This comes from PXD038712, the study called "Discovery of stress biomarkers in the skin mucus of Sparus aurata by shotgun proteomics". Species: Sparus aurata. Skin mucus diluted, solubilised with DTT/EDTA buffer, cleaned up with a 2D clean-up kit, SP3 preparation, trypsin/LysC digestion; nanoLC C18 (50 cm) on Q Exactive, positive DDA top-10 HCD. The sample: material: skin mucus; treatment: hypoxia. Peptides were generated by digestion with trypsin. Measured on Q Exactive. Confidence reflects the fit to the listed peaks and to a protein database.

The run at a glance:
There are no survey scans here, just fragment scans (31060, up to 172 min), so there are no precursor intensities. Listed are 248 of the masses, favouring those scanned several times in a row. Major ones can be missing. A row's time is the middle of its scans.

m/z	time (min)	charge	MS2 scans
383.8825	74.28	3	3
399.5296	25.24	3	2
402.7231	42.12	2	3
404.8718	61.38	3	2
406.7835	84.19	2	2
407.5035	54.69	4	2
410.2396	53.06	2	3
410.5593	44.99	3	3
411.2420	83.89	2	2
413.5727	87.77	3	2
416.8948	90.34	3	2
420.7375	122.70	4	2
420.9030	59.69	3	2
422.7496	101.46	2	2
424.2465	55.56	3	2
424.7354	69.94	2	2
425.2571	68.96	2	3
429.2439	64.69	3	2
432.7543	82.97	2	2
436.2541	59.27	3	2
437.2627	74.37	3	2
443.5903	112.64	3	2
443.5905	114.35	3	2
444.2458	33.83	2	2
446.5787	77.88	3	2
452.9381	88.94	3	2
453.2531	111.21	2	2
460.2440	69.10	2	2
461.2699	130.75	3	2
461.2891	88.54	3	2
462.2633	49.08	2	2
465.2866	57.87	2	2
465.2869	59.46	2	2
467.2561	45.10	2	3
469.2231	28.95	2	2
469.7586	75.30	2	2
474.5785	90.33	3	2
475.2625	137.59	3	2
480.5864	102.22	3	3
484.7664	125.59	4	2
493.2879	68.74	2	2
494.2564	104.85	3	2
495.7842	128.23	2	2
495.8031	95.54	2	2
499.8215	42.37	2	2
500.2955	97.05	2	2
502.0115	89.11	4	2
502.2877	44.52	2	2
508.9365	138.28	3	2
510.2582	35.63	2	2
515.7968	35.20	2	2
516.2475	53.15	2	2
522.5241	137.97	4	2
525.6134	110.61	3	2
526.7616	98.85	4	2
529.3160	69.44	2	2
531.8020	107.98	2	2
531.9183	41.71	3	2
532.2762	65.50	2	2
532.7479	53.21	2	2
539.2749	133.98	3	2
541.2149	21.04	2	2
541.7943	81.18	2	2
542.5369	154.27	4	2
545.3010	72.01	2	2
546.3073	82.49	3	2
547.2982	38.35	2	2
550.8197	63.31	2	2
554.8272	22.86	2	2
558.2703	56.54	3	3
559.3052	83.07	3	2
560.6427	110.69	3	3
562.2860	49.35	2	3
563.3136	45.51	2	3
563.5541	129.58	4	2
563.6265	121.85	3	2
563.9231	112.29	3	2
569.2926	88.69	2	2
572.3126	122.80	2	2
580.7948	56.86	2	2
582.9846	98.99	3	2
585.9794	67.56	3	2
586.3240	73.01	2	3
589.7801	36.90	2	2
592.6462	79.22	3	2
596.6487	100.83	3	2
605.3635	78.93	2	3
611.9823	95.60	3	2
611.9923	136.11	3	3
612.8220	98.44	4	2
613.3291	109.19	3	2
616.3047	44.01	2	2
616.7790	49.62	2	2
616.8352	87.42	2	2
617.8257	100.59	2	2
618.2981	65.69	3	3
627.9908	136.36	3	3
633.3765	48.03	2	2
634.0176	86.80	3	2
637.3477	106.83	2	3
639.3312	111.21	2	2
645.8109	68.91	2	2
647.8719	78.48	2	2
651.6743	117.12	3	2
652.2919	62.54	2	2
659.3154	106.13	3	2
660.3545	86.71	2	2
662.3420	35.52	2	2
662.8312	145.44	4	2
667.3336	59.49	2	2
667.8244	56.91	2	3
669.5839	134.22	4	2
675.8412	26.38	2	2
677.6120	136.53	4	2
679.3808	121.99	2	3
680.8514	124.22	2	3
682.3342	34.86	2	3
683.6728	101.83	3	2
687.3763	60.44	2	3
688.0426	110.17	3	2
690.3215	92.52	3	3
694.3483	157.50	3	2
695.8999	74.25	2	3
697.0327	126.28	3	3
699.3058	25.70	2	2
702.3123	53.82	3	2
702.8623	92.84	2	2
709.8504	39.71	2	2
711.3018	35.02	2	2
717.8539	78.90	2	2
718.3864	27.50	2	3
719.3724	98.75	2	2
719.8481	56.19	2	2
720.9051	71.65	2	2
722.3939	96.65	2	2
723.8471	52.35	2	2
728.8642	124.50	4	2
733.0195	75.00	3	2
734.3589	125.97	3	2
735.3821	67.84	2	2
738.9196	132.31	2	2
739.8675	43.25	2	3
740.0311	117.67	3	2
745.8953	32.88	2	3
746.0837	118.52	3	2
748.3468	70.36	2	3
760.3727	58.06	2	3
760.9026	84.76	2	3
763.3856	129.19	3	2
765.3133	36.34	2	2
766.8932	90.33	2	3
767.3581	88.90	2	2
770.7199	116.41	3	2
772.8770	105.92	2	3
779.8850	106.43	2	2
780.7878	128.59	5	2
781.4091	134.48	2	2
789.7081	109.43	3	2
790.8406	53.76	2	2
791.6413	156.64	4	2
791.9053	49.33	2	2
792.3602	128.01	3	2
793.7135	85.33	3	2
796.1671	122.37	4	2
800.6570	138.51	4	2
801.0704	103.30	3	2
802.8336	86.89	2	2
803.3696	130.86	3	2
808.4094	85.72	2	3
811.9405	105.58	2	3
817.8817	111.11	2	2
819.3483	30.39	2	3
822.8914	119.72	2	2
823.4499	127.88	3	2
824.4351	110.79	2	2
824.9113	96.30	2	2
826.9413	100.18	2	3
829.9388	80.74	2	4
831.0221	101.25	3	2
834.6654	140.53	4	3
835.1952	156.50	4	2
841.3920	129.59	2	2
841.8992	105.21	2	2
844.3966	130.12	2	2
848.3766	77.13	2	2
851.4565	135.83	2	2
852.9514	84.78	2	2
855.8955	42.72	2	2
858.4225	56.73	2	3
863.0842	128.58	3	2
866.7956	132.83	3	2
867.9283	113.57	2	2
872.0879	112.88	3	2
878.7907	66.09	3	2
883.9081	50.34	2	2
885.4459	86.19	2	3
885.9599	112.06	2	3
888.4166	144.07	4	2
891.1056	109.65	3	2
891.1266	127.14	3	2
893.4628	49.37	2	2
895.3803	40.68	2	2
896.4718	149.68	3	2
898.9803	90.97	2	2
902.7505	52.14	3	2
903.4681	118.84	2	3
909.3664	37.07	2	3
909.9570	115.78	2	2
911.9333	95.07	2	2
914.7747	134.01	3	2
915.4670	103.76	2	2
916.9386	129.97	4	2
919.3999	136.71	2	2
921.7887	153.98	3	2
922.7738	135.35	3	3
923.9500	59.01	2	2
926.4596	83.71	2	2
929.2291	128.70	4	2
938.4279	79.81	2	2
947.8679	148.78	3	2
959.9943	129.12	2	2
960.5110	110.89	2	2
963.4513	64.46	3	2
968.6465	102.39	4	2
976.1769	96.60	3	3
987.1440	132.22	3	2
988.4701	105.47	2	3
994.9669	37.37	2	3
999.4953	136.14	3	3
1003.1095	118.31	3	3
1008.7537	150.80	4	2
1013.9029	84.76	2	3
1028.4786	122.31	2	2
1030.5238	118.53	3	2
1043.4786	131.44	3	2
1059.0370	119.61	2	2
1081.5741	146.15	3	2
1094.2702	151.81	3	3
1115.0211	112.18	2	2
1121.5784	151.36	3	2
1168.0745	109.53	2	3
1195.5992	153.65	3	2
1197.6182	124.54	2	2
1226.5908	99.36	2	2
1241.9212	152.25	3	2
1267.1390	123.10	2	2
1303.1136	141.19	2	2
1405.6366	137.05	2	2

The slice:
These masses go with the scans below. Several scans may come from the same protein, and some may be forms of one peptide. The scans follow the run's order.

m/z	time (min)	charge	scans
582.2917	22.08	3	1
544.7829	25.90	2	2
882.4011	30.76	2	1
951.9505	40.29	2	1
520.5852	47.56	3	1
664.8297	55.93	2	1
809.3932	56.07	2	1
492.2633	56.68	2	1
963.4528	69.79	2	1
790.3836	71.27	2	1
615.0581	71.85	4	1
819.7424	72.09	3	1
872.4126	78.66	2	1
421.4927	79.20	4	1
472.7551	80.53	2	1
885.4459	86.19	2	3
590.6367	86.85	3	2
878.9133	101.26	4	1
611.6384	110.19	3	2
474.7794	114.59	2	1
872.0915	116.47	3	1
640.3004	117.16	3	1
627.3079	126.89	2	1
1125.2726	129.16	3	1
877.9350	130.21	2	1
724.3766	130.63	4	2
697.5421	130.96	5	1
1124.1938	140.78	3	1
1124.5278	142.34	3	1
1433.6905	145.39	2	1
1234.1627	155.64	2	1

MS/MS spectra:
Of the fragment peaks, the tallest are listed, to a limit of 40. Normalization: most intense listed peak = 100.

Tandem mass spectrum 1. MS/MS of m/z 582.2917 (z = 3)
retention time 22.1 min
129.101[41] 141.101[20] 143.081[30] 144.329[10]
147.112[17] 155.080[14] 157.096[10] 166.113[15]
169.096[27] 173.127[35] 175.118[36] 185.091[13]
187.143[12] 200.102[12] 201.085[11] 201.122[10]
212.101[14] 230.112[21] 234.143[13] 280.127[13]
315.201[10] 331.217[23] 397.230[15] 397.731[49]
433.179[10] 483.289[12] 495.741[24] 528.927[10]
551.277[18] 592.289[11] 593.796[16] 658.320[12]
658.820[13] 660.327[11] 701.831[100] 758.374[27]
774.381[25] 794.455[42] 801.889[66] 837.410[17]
Explained peaks:
175.118	y1
331.217	y2
166.113	y2²⁺
593.796	y9²⁺
658.320	y10²⁺
701.831	y11²⁺
758.374	y12²⁺
801.889	y13²⁺
837.410	y14²⁺
143.081	b2
230.112	b3
212.101	b3-H2O
173.127	internal-SL-CO
201.122	internal-SL
658.820	y10²⁺ M+1
Likeliest peptide: AASLSEQQQQEVDRR (confidence 99%)

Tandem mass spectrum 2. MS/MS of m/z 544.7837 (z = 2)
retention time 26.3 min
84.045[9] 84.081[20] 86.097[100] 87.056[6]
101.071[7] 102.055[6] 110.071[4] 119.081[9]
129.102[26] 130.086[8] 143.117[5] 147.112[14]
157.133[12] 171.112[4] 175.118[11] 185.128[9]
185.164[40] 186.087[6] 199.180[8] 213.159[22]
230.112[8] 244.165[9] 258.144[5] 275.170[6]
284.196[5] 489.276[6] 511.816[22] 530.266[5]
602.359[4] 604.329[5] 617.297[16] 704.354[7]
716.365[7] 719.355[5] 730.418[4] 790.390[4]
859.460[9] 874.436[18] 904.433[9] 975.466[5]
Explained peaks:
147.112	y1
275.170	y3
604.329	y6
719.355	y7
790.390	y8
904.433	y9
975.466	y10
185.128	b2
129.102	y1-H2O
130.086	y1-NH3
258.144	y3-NH3
157.133	a2
84.045	immonium E-H2O
84.081	immonium K-NH3
86.097	immonium L/I
87.056	immonium N
102.055	immonium E
Likeliest peptide: IANADSELGAK (confidence 99%)

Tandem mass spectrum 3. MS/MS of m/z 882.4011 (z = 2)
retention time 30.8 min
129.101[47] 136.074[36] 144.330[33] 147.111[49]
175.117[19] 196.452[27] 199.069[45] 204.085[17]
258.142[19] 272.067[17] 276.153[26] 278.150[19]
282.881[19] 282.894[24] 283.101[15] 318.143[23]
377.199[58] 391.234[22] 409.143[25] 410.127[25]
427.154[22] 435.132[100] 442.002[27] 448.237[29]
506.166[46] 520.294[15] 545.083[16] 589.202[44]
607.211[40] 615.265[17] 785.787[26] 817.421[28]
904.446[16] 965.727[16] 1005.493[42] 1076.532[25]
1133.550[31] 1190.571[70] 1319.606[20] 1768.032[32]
Explained peaks:
147.111	y1
278.150	y2
391.234	y3
904.446	y7
1005.493	y8
1076.532	y9
1133.550	y10
1190.571	y11
1319.606	y12
129.101	y1-H2O
283.101	b3-H2O
427.154	b5-H2O
Likeliest peptide: ENGGSEGGATQQEQLMK (confidence 99%)

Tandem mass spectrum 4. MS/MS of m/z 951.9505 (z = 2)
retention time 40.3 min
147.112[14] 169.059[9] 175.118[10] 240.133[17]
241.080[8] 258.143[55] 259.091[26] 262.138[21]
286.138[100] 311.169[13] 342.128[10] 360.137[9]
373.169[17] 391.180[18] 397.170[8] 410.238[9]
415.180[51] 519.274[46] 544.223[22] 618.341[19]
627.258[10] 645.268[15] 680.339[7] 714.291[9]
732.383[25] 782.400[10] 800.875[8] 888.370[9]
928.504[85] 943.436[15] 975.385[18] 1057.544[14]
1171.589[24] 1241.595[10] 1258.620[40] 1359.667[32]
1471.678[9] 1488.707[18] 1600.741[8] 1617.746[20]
Explained peaks:
147.112	y1
262.138	y2
391.180	y3
519.274	y4
618.341	y5
732.383	y6
928.504	y8
1057.544	y9
1171.589	y10
1258.620	y11
1359.667	y12
680.339	y12²⁺
1488.707	y13
1617.746	y14
286.138	b3
415.180	b4
544.223	b5
645.268	b6
975.385	b9
373.169	y3-H2O
1241.595	y11-NH3
1471.678	y13-NH3
169.059	b2-H2O
397.170	b4-H2O
627.258	b6-H2O
714.291	b7-H2O
258.143	a3
943.436	prec-NH3²⁺
241.080	internal-EE-H2O
259.091	internal-EE
311.169	internal-PVN
342.128	internal-EET-H2O
360.137	internal-EET
410.238	internal-PVNV
Likeliest peptide: [Acetyl]-SGVEETSNEPVNVKEDK (confidence 99%)

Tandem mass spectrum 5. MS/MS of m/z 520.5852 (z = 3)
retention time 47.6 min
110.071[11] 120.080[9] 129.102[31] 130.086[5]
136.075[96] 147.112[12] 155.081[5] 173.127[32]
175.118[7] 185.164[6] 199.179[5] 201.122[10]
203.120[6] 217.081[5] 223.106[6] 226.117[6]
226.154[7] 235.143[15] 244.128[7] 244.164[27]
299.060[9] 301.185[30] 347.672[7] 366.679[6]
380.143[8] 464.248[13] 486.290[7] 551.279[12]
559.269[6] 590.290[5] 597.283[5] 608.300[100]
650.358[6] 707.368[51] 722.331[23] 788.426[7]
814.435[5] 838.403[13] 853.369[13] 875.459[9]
Explained peaks:
147.112	y1
244.164	y2
301.185	y3
464.248	y4
551.279	y5
608.300	y6
707.368	y7
838.403	y8
559.269	b5
722.331	b6
853.369	b7
129.102	y1-H2O
130.086	y1-NH3
226.154	y2-H2O
590.290	y6-H2O
155.081	internal-GP
217.081	internal-SE
244.128	internal-DK
380.143	internal-SEY
136.075	immonium Y
Likeliest peptide: VDKSEYMVGSYGPK (confidence 99%)

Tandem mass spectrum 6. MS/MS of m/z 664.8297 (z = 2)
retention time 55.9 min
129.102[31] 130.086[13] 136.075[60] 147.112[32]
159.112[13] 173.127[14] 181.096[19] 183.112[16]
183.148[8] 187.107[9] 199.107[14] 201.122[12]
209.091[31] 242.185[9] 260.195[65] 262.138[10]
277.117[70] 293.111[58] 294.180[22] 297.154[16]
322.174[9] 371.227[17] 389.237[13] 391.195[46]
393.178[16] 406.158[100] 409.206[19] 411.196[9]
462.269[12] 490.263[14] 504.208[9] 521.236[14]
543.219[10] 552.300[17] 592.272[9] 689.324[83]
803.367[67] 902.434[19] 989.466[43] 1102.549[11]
Explained peaks:
147.112	y1
262.138	y2
393.178	y3
521.236	y4
592.272	y5
689.324	y6
803.367	y7
902.434	y8
989.466	y9
1102.549	y10
129.102	y1-H2O
130.086	y1-NH3
504.208	y4-NH3
209.091	b2-H2O
322.174	b3-H2O
409.206	b4-H2O
199.107	a2
297.154	internal-PAQ
411.196	internal-NPAQ
543.219	internal-PAQMD
Likeliest peptide: EPISVNPAQMDK (confidence 99%)

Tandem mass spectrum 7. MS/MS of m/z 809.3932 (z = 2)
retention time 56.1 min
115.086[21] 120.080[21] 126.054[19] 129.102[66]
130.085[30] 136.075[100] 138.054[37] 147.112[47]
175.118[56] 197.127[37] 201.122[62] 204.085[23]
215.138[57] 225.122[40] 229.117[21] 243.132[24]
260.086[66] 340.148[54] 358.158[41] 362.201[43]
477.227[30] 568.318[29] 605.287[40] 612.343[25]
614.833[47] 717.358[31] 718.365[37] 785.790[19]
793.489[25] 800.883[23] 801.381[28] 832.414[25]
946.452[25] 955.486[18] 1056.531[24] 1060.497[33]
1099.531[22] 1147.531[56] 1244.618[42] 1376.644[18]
Explained peaks:
147.112	y1
362.201	y4
477.227	y5
605.287	y6
718.365	y7
832.414	y8
946.452	y9
1060.497	y10
1147.531	y11
243.132	b2
358.158	b3
129.102	y1-H2O
130.085	y1-NH3
201.122	y2-NH3
225.122	b2-H2O
340.148	b3-H2O
215.138	a2
229.117	internal-LD
260.086	internal-DSG
Likeliest peptide: ELDLSNNNLQDSGAK (confidence 99%)

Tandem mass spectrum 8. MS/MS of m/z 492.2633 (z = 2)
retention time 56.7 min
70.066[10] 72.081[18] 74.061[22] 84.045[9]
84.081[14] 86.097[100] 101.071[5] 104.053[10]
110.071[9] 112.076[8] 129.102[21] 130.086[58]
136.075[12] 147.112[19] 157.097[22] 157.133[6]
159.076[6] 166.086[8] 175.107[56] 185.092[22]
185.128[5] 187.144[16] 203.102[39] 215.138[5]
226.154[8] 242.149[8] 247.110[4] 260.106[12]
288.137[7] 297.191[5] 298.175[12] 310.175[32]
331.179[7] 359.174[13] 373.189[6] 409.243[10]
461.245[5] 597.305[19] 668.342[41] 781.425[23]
Explained peaks:
147.112	y1
310.175	y2
409.243	y3
597.305	y5
668.342	y6
781.425	y7
203.102	b2
129.102	y1-H2O
130.086	y1-NH3
185.092	b2-H2O
298.175	b3-H2O
74.061	a1
175.107	a2
157.133	internal-IA-CO
185.128	internal-IA
187.144	internal-TI-CO
215.138	internal-TI
242.149	internal-IAG
260.106	internal-AGM
288.137	internal-GMV
359.174	internal-AGMV
373.189	internal-IAGM
72.081	immonium V
84.081	immonium K-NH3
86.097	immonium L/I
104.053	immonium M
136.075	immonium Y
Likeliest peptide: TTIAGMVYK (confidence 99%)

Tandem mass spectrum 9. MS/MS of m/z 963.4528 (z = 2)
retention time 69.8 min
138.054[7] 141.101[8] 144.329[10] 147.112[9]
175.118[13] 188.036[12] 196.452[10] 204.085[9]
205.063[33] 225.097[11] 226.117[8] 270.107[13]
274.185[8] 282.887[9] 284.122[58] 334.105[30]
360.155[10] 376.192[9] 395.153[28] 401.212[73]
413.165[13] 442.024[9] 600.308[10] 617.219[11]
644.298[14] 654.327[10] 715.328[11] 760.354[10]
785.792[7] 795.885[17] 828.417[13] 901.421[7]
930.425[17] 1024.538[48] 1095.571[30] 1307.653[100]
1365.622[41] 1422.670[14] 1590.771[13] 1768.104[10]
Explained peaks: none
Likeliest peptide: no confident match

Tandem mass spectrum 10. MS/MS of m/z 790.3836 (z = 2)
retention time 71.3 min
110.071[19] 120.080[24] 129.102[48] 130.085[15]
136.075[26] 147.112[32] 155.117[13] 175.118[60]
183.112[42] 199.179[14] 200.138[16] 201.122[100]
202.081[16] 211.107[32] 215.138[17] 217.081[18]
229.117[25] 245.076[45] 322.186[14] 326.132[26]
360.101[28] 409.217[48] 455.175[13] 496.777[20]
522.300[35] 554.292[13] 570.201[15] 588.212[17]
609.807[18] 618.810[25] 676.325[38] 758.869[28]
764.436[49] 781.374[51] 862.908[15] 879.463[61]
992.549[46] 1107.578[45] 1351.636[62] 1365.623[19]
Explained peaks:
175.118	y1
322.186	y2
409.217	y3
522.300	y4
764.436	y6
879.463	y7
992.549	y8
496.777	y8²⁺
1107.578	y9
554.292	y9²⁺
618.810	y10²⁺
1351.636	y11
676.325	y11²⁺
229.117	b2
588.212	b5
609.807	y10-H2O²⁺
211.107	b2-H2O
326.132	b3-H2O
455.175	b4-H2O
570.201	b5-H2O
201.122	a2
781.374	prec-H2O²⁺
217.081	internal-DE-CO
245.076	internal-DE
360.101	internal-DED
120.080	immonium F
Likeliest peptide: EVDEDLDNKLSFR (confidence 99%)

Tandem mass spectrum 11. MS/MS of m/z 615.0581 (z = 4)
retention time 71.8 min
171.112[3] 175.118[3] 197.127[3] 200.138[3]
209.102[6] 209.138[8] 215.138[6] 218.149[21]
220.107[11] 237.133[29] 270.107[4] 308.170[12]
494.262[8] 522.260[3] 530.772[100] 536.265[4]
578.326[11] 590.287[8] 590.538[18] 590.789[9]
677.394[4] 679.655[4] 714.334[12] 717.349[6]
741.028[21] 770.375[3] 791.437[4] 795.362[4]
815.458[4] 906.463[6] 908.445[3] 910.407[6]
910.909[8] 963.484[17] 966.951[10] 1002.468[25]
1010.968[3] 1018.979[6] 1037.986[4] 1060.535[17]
Explained peaks:
218.149	y2
494.262	y8²⁺
1018.979	y17²⁺
679.655	y17³⁺
717.349	y18³⁺
741.028	y19³⁺
590.287	y20⁴⁺
237.133	b2
308.170	b3
200.138	y2-H2O
966.951	y16-NH3²⁺
209.138	a2
590.538	y20⁴⁺ M+1
590.789	y20⁴⁺ M+2
Likeliest peptide: VHAISESNRFEAEIRQEQDAK (confidence 90%)

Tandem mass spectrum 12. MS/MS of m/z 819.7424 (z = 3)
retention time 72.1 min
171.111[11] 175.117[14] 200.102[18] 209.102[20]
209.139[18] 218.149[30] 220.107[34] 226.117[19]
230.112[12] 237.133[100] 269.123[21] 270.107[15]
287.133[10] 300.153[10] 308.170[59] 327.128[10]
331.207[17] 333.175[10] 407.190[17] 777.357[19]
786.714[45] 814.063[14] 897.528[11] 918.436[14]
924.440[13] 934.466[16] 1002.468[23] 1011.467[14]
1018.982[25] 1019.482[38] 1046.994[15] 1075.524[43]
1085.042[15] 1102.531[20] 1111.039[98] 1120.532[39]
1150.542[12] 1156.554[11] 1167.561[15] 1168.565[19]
Same neutral mass as scan 11, in a different charge state and at about the same time. The peaks in common include scan 11's b2, b3, y2 and y17²⁺.
Explained peaks:
218.149	y2
333.175	y3
1018.982	y17²⁺
1075.524	y18²⁺
1111.039	y19²⁺
786.714	y20³⁺
237.133	b2
308.170	b3
934.466	b16²⁺
1120.532	b19²⁺
1102.531	y19-NH3²⁺
209.139	a2
814.063	prec-NH3³⁺
209.102	internal-HA
1019.482	y17²⁺ M+1
Likeliest peptide: VHAISESNRFEAEIRQEQDAK (confidence 90%)

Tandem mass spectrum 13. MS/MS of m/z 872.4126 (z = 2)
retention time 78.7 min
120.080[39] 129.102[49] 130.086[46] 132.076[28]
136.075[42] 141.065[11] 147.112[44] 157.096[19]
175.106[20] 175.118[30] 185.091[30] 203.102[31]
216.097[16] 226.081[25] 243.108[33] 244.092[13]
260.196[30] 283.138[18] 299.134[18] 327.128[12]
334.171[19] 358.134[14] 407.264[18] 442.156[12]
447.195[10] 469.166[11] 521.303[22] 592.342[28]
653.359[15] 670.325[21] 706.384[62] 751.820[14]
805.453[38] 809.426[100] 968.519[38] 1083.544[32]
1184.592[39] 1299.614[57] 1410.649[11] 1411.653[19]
Explained peaks:
147.112	y1
260.196	y2
407.264	y3
521.303	y4
592.342	y5
706.384	y6
805.453	y7
968.519	y8
1083.544	y9
1184.592	y10
1299.614	y11
203.102	b2
129.102	y1-H2O
130.086	y1-NH3
1410.649	y12-NH3
185.091	b2-H2O
299.134	b3-H2O
175.106	a2
216.097	internal-TN
243.108	internal-NQ
244.092	internal-QD
358.134	internal-NQD
447.195	internal-NANF
120.080	immonium F
136.075	immonium Y
Likeliest peptide: TTNQDTDYVNANFIK (confidence 99%)

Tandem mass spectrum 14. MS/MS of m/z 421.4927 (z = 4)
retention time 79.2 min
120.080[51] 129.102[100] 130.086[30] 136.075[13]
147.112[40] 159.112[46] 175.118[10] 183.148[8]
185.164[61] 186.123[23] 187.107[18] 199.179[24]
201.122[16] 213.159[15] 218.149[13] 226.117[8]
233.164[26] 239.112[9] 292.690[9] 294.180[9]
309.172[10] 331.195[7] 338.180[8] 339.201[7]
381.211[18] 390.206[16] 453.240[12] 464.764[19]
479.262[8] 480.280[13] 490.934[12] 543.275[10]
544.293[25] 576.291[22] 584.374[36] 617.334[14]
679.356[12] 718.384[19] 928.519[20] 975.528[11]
Explained peaks:
147.112	y1
218.149	y2
381.211	y3
480.280	y4
617.334	y5
309.172	y5²⁺
718.384	y6
928.519	y8
464.764	y8²⁺
679.356	y12²⁺
453.240	y12³⁺
490.934	y13³⁺
213.159	b2
129.102	y1-H2O
130.086	y1-NH3
201.122	y2-NH3
185.164	a2
186.123	internal-GK
239.112	internal-TH
338.180	internal-THV
136.075	immonium Y
Likeliest peptide: VLLGKDEPLTHVYAK (confidence 99%)

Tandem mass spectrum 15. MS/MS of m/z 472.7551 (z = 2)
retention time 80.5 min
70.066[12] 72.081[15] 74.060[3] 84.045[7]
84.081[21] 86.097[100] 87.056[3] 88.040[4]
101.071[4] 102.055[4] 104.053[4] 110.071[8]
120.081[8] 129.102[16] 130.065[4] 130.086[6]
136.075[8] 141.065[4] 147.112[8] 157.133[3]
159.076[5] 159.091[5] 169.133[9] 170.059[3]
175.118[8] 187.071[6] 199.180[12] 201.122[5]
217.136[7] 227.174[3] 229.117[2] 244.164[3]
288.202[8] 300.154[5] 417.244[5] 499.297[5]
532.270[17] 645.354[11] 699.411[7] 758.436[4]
Explained peaks:
175.118	y1
288.202	y2
417.244	y3
532.270	y4
645.354	y5
758.436	y6
187.071	b2
300.154	b3
159.076	a2
199.180	internal-LI-CO
201.122	internal-DL-CO
227.174	internal-LI
229.117	internal-DL
84.045	immonium E-H2O
86.097	immonium L/I
88.040	immonium D
102.055	immonium E
Likeliest peptide: ADLIDEIR (confidence 99%)

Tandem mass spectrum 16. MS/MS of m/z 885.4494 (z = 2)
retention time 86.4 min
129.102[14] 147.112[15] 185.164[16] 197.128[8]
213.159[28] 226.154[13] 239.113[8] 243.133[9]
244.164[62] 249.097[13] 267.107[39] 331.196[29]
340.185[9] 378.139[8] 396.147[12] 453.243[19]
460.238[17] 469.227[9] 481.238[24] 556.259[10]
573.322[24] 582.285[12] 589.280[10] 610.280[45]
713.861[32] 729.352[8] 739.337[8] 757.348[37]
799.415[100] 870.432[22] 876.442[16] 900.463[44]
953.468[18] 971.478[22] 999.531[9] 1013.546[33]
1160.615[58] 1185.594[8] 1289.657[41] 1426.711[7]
Explained peaks:
147.112	y1
244.164	y2
331.196	y3
460.238	y4
589.280	y5
799.415	y7
900.463	y8
1013.546	y9
1160.615	y10
1289.657	y11
1426.711	y12
713.861	y12²⁺
481.238	b4
610.280	b5
757.348	b6
870.432	b7
971.478	b8
129.102	y1-H2O
226.154	y2-H2O
197.128	b2-H2O
739.337	b6-H2O
953.468	b8-H2O
453.243	a4
582.285	a5
729.352	a6
876.442	prec-H2O²⁺
239.113	internal-EH-CO
243.133	internal-LE
249.097	internal-EH-H2O
267.107	internal-EH
340.185	internal-PLE
378.139	internal-EHE-H2O
396.147	internal-EHE
469.227	internal-PLEE
556.259	internal-PLEES
Likeliest peptide: LTEHEFLTPLEESPK (confidence 99%)

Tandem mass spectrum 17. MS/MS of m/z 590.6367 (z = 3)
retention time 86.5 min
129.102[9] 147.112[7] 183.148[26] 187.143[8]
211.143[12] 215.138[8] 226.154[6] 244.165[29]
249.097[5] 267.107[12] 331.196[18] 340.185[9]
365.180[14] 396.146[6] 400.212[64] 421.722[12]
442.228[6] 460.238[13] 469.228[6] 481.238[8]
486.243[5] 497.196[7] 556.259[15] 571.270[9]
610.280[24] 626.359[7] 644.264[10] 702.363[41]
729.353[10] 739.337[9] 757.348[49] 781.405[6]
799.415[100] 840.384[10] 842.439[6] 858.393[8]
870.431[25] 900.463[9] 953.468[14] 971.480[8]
Same neutral mass as scan 16, at another charge and at about the same time. The peaks in common include that scan's b7, b8, y1, y2, y3, y4, y7 and y8.
Explained peaks:
147.112	y1
244.165	y2
331.196	y3
460.238	y4
702.363	y6
799.415	y7
400.212	y7²⁺
900.463	y8
215.138	b2
481.238	b4
610.280	b5
757.348	b6
870.431	b7
971.480	b8
486.243	b8²⁺
129.102	y1-H2O
226.154	y2-H2O
442.228	y4-H2O
571.270	y5-H2O
781.405	y7-H2O
739.337	b6-H2O
953.468	b8-H2O
187.143	a2
729.353	a6
842.439	a7
183.148	internal-PL-CO
211.143	internal-PL
249.097	internal-EH-H2O
267.107	internal-EH
340.185	internal-PLE
396.146	internal-EHE
469.228	internal-PLEE
497.196	internal-TEHE
556.259	internal-PLEES
Likeliest peptide: LTEHEFLTPLEESPK (confidence 99%)

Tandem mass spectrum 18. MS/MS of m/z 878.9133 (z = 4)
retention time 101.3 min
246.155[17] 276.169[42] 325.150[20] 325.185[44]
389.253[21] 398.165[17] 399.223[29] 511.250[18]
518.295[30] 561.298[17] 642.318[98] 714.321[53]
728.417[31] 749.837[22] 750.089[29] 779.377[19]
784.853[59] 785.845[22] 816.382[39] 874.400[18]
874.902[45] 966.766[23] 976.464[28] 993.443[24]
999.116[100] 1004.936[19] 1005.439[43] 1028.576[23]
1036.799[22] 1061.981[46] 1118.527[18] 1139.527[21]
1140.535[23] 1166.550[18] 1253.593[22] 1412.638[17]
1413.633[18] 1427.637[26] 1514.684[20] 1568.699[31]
Explained peaks:
642.318	y6
779.377	y7
1568.699	y14
784.853	y14²⁺
966.766	y26³⁺
999.116	y27³⁺
276.169	b2
389.253	b3
518.295	b4
1427.637	b25-NH3²⁺
874.400	prec-H2O⁴⁺
398.165	internal-DPGQ
Likeliest peptide: FKLEPPTGDELPSRDFDPGQDTYQHPPSEGR (confidence 60%) or another sequence or form (confidence 40%)

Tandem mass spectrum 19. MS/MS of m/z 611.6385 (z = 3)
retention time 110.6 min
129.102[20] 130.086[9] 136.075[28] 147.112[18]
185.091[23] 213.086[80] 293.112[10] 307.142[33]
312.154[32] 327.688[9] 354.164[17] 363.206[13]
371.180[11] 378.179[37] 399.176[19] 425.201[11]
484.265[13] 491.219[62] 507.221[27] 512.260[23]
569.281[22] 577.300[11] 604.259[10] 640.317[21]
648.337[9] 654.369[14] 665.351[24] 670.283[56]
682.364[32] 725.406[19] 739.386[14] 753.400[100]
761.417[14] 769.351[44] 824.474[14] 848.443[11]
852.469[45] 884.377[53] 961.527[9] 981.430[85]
Explained peaks:
147.112	y1
307.142	y2
378.179	y3
507.221	y4
670.283	y5
769.351	y6
884.377	y7
981.430	y8
491.219	y8²⁺
399.176	b4
512.260	b5
569.281	b6
682.364	b7
753.400	b8
852.469	b9
129.102	y1-H2O
130.086	y1-NH3
371.180	a4
484.265	a5
654.369	a7
725.406	a8
824.474	a9
185.091	internal-PD-CO
213.086	internal-PD
293.112	internal-YE
312.154	internal-VPD
604.259	internal-PDVYE
136.075	immonium Y
Likeliest peptide: GFGHIGIAVPDVYEAC[Carbamidomethyl]K (confidence 99%)

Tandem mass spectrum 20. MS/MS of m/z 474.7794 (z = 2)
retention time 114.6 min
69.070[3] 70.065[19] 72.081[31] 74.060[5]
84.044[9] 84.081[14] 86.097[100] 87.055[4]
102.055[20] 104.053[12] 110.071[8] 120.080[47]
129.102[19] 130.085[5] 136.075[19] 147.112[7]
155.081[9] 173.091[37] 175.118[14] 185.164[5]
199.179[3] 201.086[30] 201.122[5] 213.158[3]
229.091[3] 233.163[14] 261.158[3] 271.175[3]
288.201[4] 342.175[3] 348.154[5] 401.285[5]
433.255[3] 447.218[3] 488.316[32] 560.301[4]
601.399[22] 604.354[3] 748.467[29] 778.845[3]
Explained peaks:
175.118	y1
288.201	y2
401.285	y3
488.316	y4
601.399	y5
748.467	y6
201.086	b2
348.154	b3
271.175	y2-NH3
173.091	a2
201.122	internal-LS
233.163	internal-FL-CO
261.158	internal-FL
84.044	immonium E-H2O
86.097	immonium L/I
102.055	immonium E
120.080	immonium F
Likeliest peptide: AEFLSLLR (confidence 99%)

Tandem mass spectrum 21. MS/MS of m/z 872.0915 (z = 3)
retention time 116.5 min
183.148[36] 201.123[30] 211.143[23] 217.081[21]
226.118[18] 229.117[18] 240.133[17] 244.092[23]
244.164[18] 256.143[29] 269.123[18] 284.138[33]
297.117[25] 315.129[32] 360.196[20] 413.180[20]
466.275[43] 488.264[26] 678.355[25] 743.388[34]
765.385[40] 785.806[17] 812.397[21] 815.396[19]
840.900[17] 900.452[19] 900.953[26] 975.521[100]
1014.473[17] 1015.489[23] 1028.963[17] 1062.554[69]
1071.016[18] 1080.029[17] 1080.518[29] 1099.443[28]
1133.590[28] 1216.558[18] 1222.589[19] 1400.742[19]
Explained peaks:
466.275	y3
678.355	y5
765.385	y6
975.521	y8
488.264	y8²⁺
1062.554	y9
1133.590	y10
1400.742	y13
900.452	y17²⁺
1015.489	y19²⁺
1080.029	y20²⁺
1071.016	y20-H2O²⁺
269.123	internal-GPN
413.180	internal-PWE
900.953	y17²⁺ M+1
Likeliest peptide: TAPWETEGPNMGPLASPISPDYRK (confidence 90%)

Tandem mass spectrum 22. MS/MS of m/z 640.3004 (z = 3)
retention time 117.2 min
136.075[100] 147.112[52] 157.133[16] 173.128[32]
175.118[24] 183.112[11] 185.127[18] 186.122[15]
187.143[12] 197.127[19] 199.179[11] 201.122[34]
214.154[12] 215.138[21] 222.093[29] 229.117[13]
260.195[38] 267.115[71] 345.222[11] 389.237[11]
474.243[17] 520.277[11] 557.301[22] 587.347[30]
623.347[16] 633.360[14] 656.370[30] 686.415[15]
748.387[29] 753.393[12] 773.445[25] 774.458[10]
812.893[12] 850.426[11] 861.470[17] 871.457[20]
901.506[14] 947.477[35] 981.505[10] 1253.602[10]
Explained peaks:
147.112	y1
260.195	y2
389.237	y3
520.277	y4
633.360	y5
748.387	y6
861.470	y7
1253.602	y10
812.893	y14²⁺
267.115	a2
186.122	internal-GK
201.122	internal-ID-CO
229.117	internal-ID
136.075	immonium Y
Likeliest peptide: MYDAGKDNYIDLMELK (confidence 99%)

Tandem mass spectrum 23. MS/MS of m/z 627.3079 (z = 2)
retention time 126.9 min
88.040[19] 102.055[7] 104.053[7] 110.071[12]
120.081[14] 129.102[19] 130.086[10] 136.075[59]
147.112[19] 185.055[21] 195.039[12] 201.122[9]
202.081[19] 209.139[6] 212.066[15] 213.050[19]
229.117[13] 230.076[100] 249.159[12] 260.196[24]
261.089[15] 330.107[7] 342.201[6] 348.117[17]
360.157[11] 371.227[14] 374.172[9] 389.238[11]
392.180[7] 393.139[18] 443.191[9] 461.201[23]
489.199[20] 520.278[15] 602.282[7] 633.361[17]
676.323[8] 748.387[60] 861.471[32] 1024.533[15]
Relative to scan 22, this peptide measures about 665.28 Da lighter. Recurring here: that scan's y1, y2, y3, y4, y5, y6 and y7.
Explained peaks:
147.112	y1
260.196	y2
389.238	y3
520.278	y4
633.361	y5
748.387	y6
861.471	y7
1024.533	y8
230.076	b2
393.139	b3
129.102	y1-H2O
130.086	y1-NH3
371.227	y3-H2O
212.066	b2-H2O
213.050	b2-NH3
489.199	b4-NH3
88.040	a1
202.081	a2
201.122	internal-ID-CO
229.117	internal-ID
261.089	internal-ME
342.201	internal-IDL
360.157	internal-DLM
374.172	internal-LME
392.180	internal-YID
102.055	immonium E
104.053	immonium M
136.075	immonium Y
Likeliest peptide: DNYIDLMELK (confidence 99%)

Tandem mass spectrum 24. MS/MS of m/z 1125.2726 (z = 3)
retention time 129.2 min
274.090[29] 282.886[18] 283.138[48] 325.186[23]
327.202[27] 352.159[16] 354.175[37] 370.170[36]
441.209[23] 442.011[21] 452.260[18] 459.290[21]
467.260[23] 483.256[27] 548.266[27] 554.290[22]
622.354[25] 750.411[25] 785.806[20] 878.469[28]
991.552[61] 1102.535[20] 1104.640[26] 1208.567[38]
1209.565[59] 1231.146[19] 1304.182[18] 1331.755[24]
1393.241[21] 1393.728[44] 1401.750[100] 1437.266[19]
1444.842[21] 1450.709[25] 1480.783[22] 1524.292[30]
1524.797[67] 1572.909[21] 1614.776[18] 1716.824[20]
Explained peaks:
459.290	y4
622.354	y5
750.411	y6
878.469	y7
991.552	y8
1104.640	y9
1331.755	y11
1444.842	y12
1572.909	y13
1401.750	y23²⁺
1437.266	y24²⁺
1480.783	y25²⁺
1524.292	y26²⁺
327.202	b4
1231.146	y20-NH3²⁺
1393.241	y23-NH3²⁺
483.256	b6-H2O
554.290	b7-H2O
1304.182	b24-NH3²⁺
325.186	internal-PVQ
1524.797	y26²⁺ M+1
Likeliest peptide: AAALSSAPVQQQQQHQQQINLLLQQYQALK (confidence 90%)

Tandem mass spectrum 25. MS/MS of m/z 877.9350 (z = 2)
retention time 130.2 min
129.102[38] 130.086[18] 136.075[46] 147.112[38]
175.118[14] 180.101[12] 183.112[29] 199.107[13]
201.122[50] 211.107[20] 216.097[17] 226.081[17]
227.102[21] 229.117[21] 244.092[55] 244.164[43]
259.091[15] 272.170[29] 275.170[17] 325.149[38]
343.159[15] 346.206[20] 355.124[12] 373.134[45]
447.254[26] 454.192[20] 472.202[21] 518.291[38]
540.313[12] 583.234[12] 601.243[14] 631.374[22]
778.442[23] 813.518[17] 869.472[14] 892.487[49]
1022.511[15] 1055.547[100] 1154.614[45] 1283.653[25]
Explained peaks:
147.112	y1
275.170	y3
346.206	y4
447.254	y5
518.291	y6
631.374	y7
778.442	y8
892.487	y9
1055.547	y10
1154.614	y11
1283.653	y12
229.117	b2
343.159	b3
472.202	b4
601.243	b5
129.102	y1-H2O
130.086	y1-NH3
211.107	b2-H2O
325.149	b3-H2O
454.192	b4-H2O
583.234	b5-H2O
201.122	a2
216.097	internal-NE-CO
226.081	internal-NE-H2O
244.092	internal-NE
259.091	internal-EE
355.124	internal-NEE-H2O
373.134	internal-NEE
136.075	immonium Y
Likeliest peptide: EVNEEVYNFLATAGAK (confidence 99%)

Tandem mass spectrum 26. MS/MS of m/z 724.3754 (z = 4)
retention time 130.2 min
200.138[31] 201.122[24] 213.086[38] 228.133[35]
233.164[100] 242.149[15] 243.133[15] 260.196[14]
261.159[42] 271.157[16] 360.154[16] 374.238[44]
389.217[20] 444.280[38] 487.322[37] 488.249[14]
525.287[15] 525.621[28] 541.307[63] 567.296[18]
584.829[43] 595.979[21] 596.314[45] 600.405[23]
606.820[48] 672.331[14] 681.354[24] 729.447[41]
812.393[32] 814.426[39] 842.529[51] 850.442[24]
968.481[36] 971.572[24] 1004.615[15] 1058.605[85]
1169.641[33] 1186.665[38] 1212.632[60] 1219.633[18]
Explained peaks:
541.307	y5
271.157	y5²⁺
1212.632	y11
606.820	y11²⁺
850.442	y15²⁺
567.296	y15³⁺
681.354	b6
812.393	b7
968.481	b9
360.154	internal-EMV
389.217	internal-YKP
488.249	internal-PDFK
672.331	internal-PPADYK
Likeliest peptide: HSLITEMVGLNPDFKPPADYKPPATR (confidence 60%) or another sequence or form (confidence 40%)

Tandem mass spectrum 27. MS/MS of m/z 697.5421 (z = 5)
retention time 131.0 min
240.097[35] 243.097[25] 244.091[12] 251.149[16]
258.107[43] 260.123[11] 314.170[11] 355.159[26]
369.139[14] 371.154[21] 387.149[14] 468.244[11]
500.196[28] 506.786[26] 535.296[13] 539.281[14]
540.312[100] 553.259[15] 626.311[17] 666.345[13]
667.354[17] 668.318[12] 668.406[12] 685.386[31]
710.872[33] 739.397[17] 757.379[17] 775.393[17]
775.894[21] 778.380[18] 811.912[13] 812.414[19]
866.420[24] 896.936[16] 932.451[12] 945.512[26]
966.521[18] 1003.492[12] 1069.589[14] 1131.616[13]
Explained peaks:
540.312	y5
668.406	y6
945.512	y8
1131.616	y10
667.354	y12²⁺
710.872	y13²⁺
775.393	y14²⁺
896.936	y16²⁺
932.451	y17²⁺
1003.492	y19²⁺
243.097	b2
371.154	b3
500.196	b4
314.170	internal-LAE
355.159	internal-QEP
369.139	internal-EQE-H2O
387.149	internal-EQE
468.244	internal-PEQL
539.281	internal-PEQLA
553.259	internal-PTPEQ
666.345	internal-PTPEQL
668.318	internal-PEQLAE
775.894	y14²⁺ M+1
Likeliest peptide: [Acetyl]-AEQEPTPEQLAEIAAANEESTTSVNYKPPAQK (confidence 90%)

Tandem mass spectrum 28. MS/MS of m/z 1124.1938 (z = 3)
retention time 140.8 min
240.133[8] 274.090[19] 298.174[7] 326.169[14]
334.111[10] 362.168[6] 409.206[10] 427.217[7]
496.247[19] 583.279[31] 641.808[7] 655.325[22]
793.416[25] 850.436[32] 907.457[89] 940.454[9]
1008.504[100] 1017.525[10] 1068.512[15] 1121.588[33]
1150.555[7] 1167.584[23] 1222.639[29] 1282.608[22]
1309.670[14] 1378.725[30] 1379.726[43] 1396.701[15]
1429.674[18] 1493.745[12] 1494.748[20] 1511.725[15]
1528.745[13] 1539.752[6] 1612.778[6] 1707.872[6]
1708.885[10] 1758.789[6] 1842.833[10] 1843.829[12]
Explained peaks:
496.247	y4
583.279	y5
793.416	y7
850.436	y8
907.457	y9
1008.504	y10
1121.588	y11
1222.639	y12
1309.670	y13
1396.701	y14
1511.725	y15
1612.778	y16
1842.833	y18
940.454	b9
1068.512	b10
1167.584	b11
1282.608	b12
641.808	b12²⁺
1429.674	b13
1528.745	b14
1758.789	b16
1150.555	b11-NH3
298.174	internal-PIS
362.168	internal-VDF
1843.829	y18 M+1
Likeliest peptide: GILNNGHSFQVDFVDDTDSSTLTGGPISGTYR (confidence 99%)

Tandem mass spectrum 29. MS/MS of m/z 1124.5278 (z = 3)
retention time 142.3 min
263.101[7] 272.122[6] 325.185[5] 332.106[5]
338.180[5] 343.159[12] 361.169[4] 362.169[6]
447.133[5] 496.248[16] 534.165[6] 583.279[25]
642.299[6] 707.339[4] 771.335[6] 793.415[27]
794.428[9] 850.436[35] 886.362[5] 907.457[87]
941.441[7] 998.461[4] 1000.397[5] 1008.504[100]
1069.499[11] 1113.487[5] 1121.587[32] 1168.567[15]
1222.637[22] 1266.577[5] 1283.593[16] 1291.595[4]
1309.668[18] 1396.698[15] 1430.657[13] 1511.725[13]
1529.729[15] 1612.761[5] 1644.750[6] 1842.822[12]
Against scan 28, this peptide measures about 1.00 Da heavier. Recurring here: that scan's y10, y11, y12, y13, y14, y15, y16 and y18. Shifted by that mass, divided by the ion's charge: scan 28's b9 to 941.441, b10 to 1069.499, b11 to 1168.567, b12 to 1283.593, b12²⁺ to 642.299.
Explained peaks:
338.180	y2
496.248	y4
583.279	y5
793.415	y7
850.436	y8
907.457	y9
1008.504	y10
1121.587	y11
1222.637	y12
1309.668	y13
1396.698	y14
1511.725	y15
1612.761	y16
1842.822	y18
707.339	b7
941.441	b9
1069.499	b10
1168.567	b11
1283.593	b12
642.299	b12²⁺
1430.657	b13
1529.729	b14
1644.750	b15
1266.577	b12-NH3
263.101	internal-DF
325.185	internal-GGPI
332.106	internal-DDT
343.159	internal-LNN[Deamidated]
362.169	internal-VDF
447.133	internal-DDTD
Likeliest peptide: GILNN[Deamidated]GHSFQVDFVDDTDSSTLTGGPISGTYR (confidence 75%) or GILN[Deamidated]NGHSFQVDFVDDTDSSTLTGGPISGTYR (confidence 15%)
Positional isomers that this scan does not fully resolve.

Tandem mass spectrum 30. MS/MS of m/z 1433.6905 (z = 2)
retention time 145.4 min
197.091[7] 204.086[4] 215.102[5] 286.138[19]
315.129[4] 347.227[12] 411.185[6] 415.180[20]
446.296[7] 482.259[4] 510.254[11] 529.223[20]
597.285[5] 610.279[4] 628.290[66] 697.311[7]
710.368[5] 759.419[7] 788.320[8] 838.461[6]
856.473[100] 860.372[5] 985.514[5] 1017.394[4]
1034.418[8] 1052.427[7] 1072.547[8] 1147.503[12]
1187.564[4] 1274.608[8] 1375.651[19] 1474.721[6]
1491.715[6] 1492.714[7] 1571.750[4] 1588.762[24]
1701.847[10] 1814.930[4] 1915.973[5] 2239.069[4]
Explained peaks:
347.227	y3
446.296	y4
759.419	y7
856.473	y8
985.514	y9
1072.547	y10
1187.564	y11
1274.608	y12
1375.651	y13
1474.721	y14
1588.762	y15
1701.847	y16
1814.930	y17
1915.973	y18
2239.069	y20
215.102	b2
286.138	b3
415.180	b4
529.223	b5
628.290	b6
788.320	b7
1052.427	b9
1491.715	b13
838.461	y8-H2O
197.091	b2-H2O
610.279	b6-H2O
1034.418	b9-H2O
1147.503	b10-H2O
315.129	internal-AEN
411.185	internal-SEPP
510.254	internal-PPSEV
597.285	internal-PPSEVS
1492.714	b13 M+1
Likeliest peptide: [Acetyl]-TAAENVC[Carbamidomethyl]YTLINVTSDSEPPSEVSLK (confidence 99%)

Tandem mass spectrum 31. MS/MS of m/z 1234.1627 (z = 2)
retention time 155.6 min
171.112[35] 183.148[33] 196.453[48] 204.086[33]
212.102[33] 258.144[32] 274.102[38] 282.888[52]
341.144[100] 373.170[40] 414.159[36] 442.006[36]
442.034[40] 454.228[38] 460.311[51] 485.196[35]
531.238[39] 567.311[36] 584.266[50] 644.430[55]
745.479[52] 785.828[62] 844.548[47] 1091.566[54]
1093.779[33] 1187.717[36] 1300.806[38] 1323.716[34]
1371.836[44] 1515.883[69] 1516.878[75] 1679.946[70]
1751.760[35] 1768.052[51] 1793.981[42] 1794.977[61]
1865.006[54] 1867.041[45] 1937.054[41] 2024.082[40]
Explained peaks: none
Likeliest peptide: none found

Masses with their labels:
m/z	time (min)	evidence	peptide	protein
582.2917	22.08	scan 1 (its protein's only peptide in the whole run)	AASLSEQQQQEVDRR	NCOR1 (rests on one peptide)
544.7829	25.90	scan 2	IANADSELGAK	EFHD2
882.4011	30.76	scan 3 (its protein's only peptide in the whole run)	ENGGSEGGATQQEQLMK	LARP6 (rests on one peptide)
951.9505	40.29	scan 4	[Acetyl]-SGVEETSNEPVNVKEDK	FNTA
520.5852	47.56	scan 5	VDKSEYMVGSYGPK	ARHGDIA
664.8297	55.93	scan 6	EPISVNPAQMDK	cahz
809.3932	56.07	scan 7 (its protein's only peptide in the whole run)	ELDLSNNNLQDSGAK	NACHT domain-containing protein (A0A671UHJ9) (rests on one peptide)
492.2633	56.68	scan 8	TTIAGMVYK	PSMB10
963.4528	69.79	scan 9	unassigned	-
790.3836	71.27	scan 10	EVDEDLDNKLSFR	EFHD2
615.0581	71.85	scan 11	VHAISESNRFEAEIRQEQDAK	EFHD2
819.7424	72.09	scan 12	VHAISESNRFEAEIRQEQDAK	EFHD2
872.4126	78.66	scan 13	TTNQDTDYVNANFIK	ptpn12
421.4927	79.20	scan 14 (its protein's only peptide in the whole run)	VLLGKDEPLTHVYAK	PSMG3 (rests on one peptide)
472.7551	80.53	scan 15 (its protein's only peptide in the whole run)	ADLIDEIR	HARS1 (rests on one peptide)
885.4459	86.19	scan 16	LTEHEFLTPLEESPK	ARHGDIA
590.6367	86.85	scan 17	LTEHEFLTPLEESPK	ARHGDIA
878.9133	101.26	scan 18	FKLEPPTGDELPSRDFDPGQDTYQHPPSEGR (uncertain)	ACO2, if the peptide is right
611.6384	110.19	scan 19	GFGHIGIAVPDVYEAC[Carbamidomethyl]K	GLO1
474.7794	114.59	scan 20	AEFLSLLR	rassf6
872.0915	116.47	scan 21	TAPWETEGPNMGPLASPISPDYRK	EPS8L2
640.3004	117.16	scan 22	MYDAGKDNYIDLMELK	EFHD2
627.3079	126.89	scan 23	DNYIDLMELK	EFHD2
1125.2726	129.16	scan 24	AAALSSAPVQQQQQHQQQINLLLQQYQALK	GIGYF2
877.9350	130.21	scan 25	EVNEEVYNFLATAGAK	ACO2
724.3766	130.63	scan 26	HSLITEMVGLNPDFKPPADYKPPATR (uncertain)	SF1, if the peptide is right
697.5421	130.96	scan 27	[Acetyl]-AEQEPTPEQLAEIAAANEESTTSVNYKPPAQK	ARHGDIA
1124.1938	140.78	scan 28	GILNNGHSFQVDFVDDTDSSTLTGGPISGTYR	cahz
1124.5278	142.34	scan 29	GILNN[Deamidated]GHSFQVDFVDDTDSSTLTGGPISGTYR (site uncertain)	cahz
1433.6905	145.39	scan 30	[Acetyl]-TAAENVC[Carbamidomethyl]YTLINVTSDSEPPSEVSLK	COPB1
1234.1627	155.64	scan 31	unassigned	-

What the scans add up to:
- Scans 2, 10, 11, 12, 22 and 23: 5 peptides of EF-hand domain family, member D2 (EFHD2, A0A671TVG7). These scans cover residues 41-51, 96-111, 132-144 and 191-211 of its 233 residues.
- Scans 5, 16, 17 and 27: 3 peptides of Rho GDP-dissociation inhibitor 1 (ARHGDIA, A0A671YPH1). These scans cover residues 2-33 and 139-167 of its 204 residues.
- Scans 6, 28 and 29: 2 peptides of Carbonic anhydrase (cahz, A0A671VMP8). These scans cover residues 58-89 and 213-224 of its 273 residues.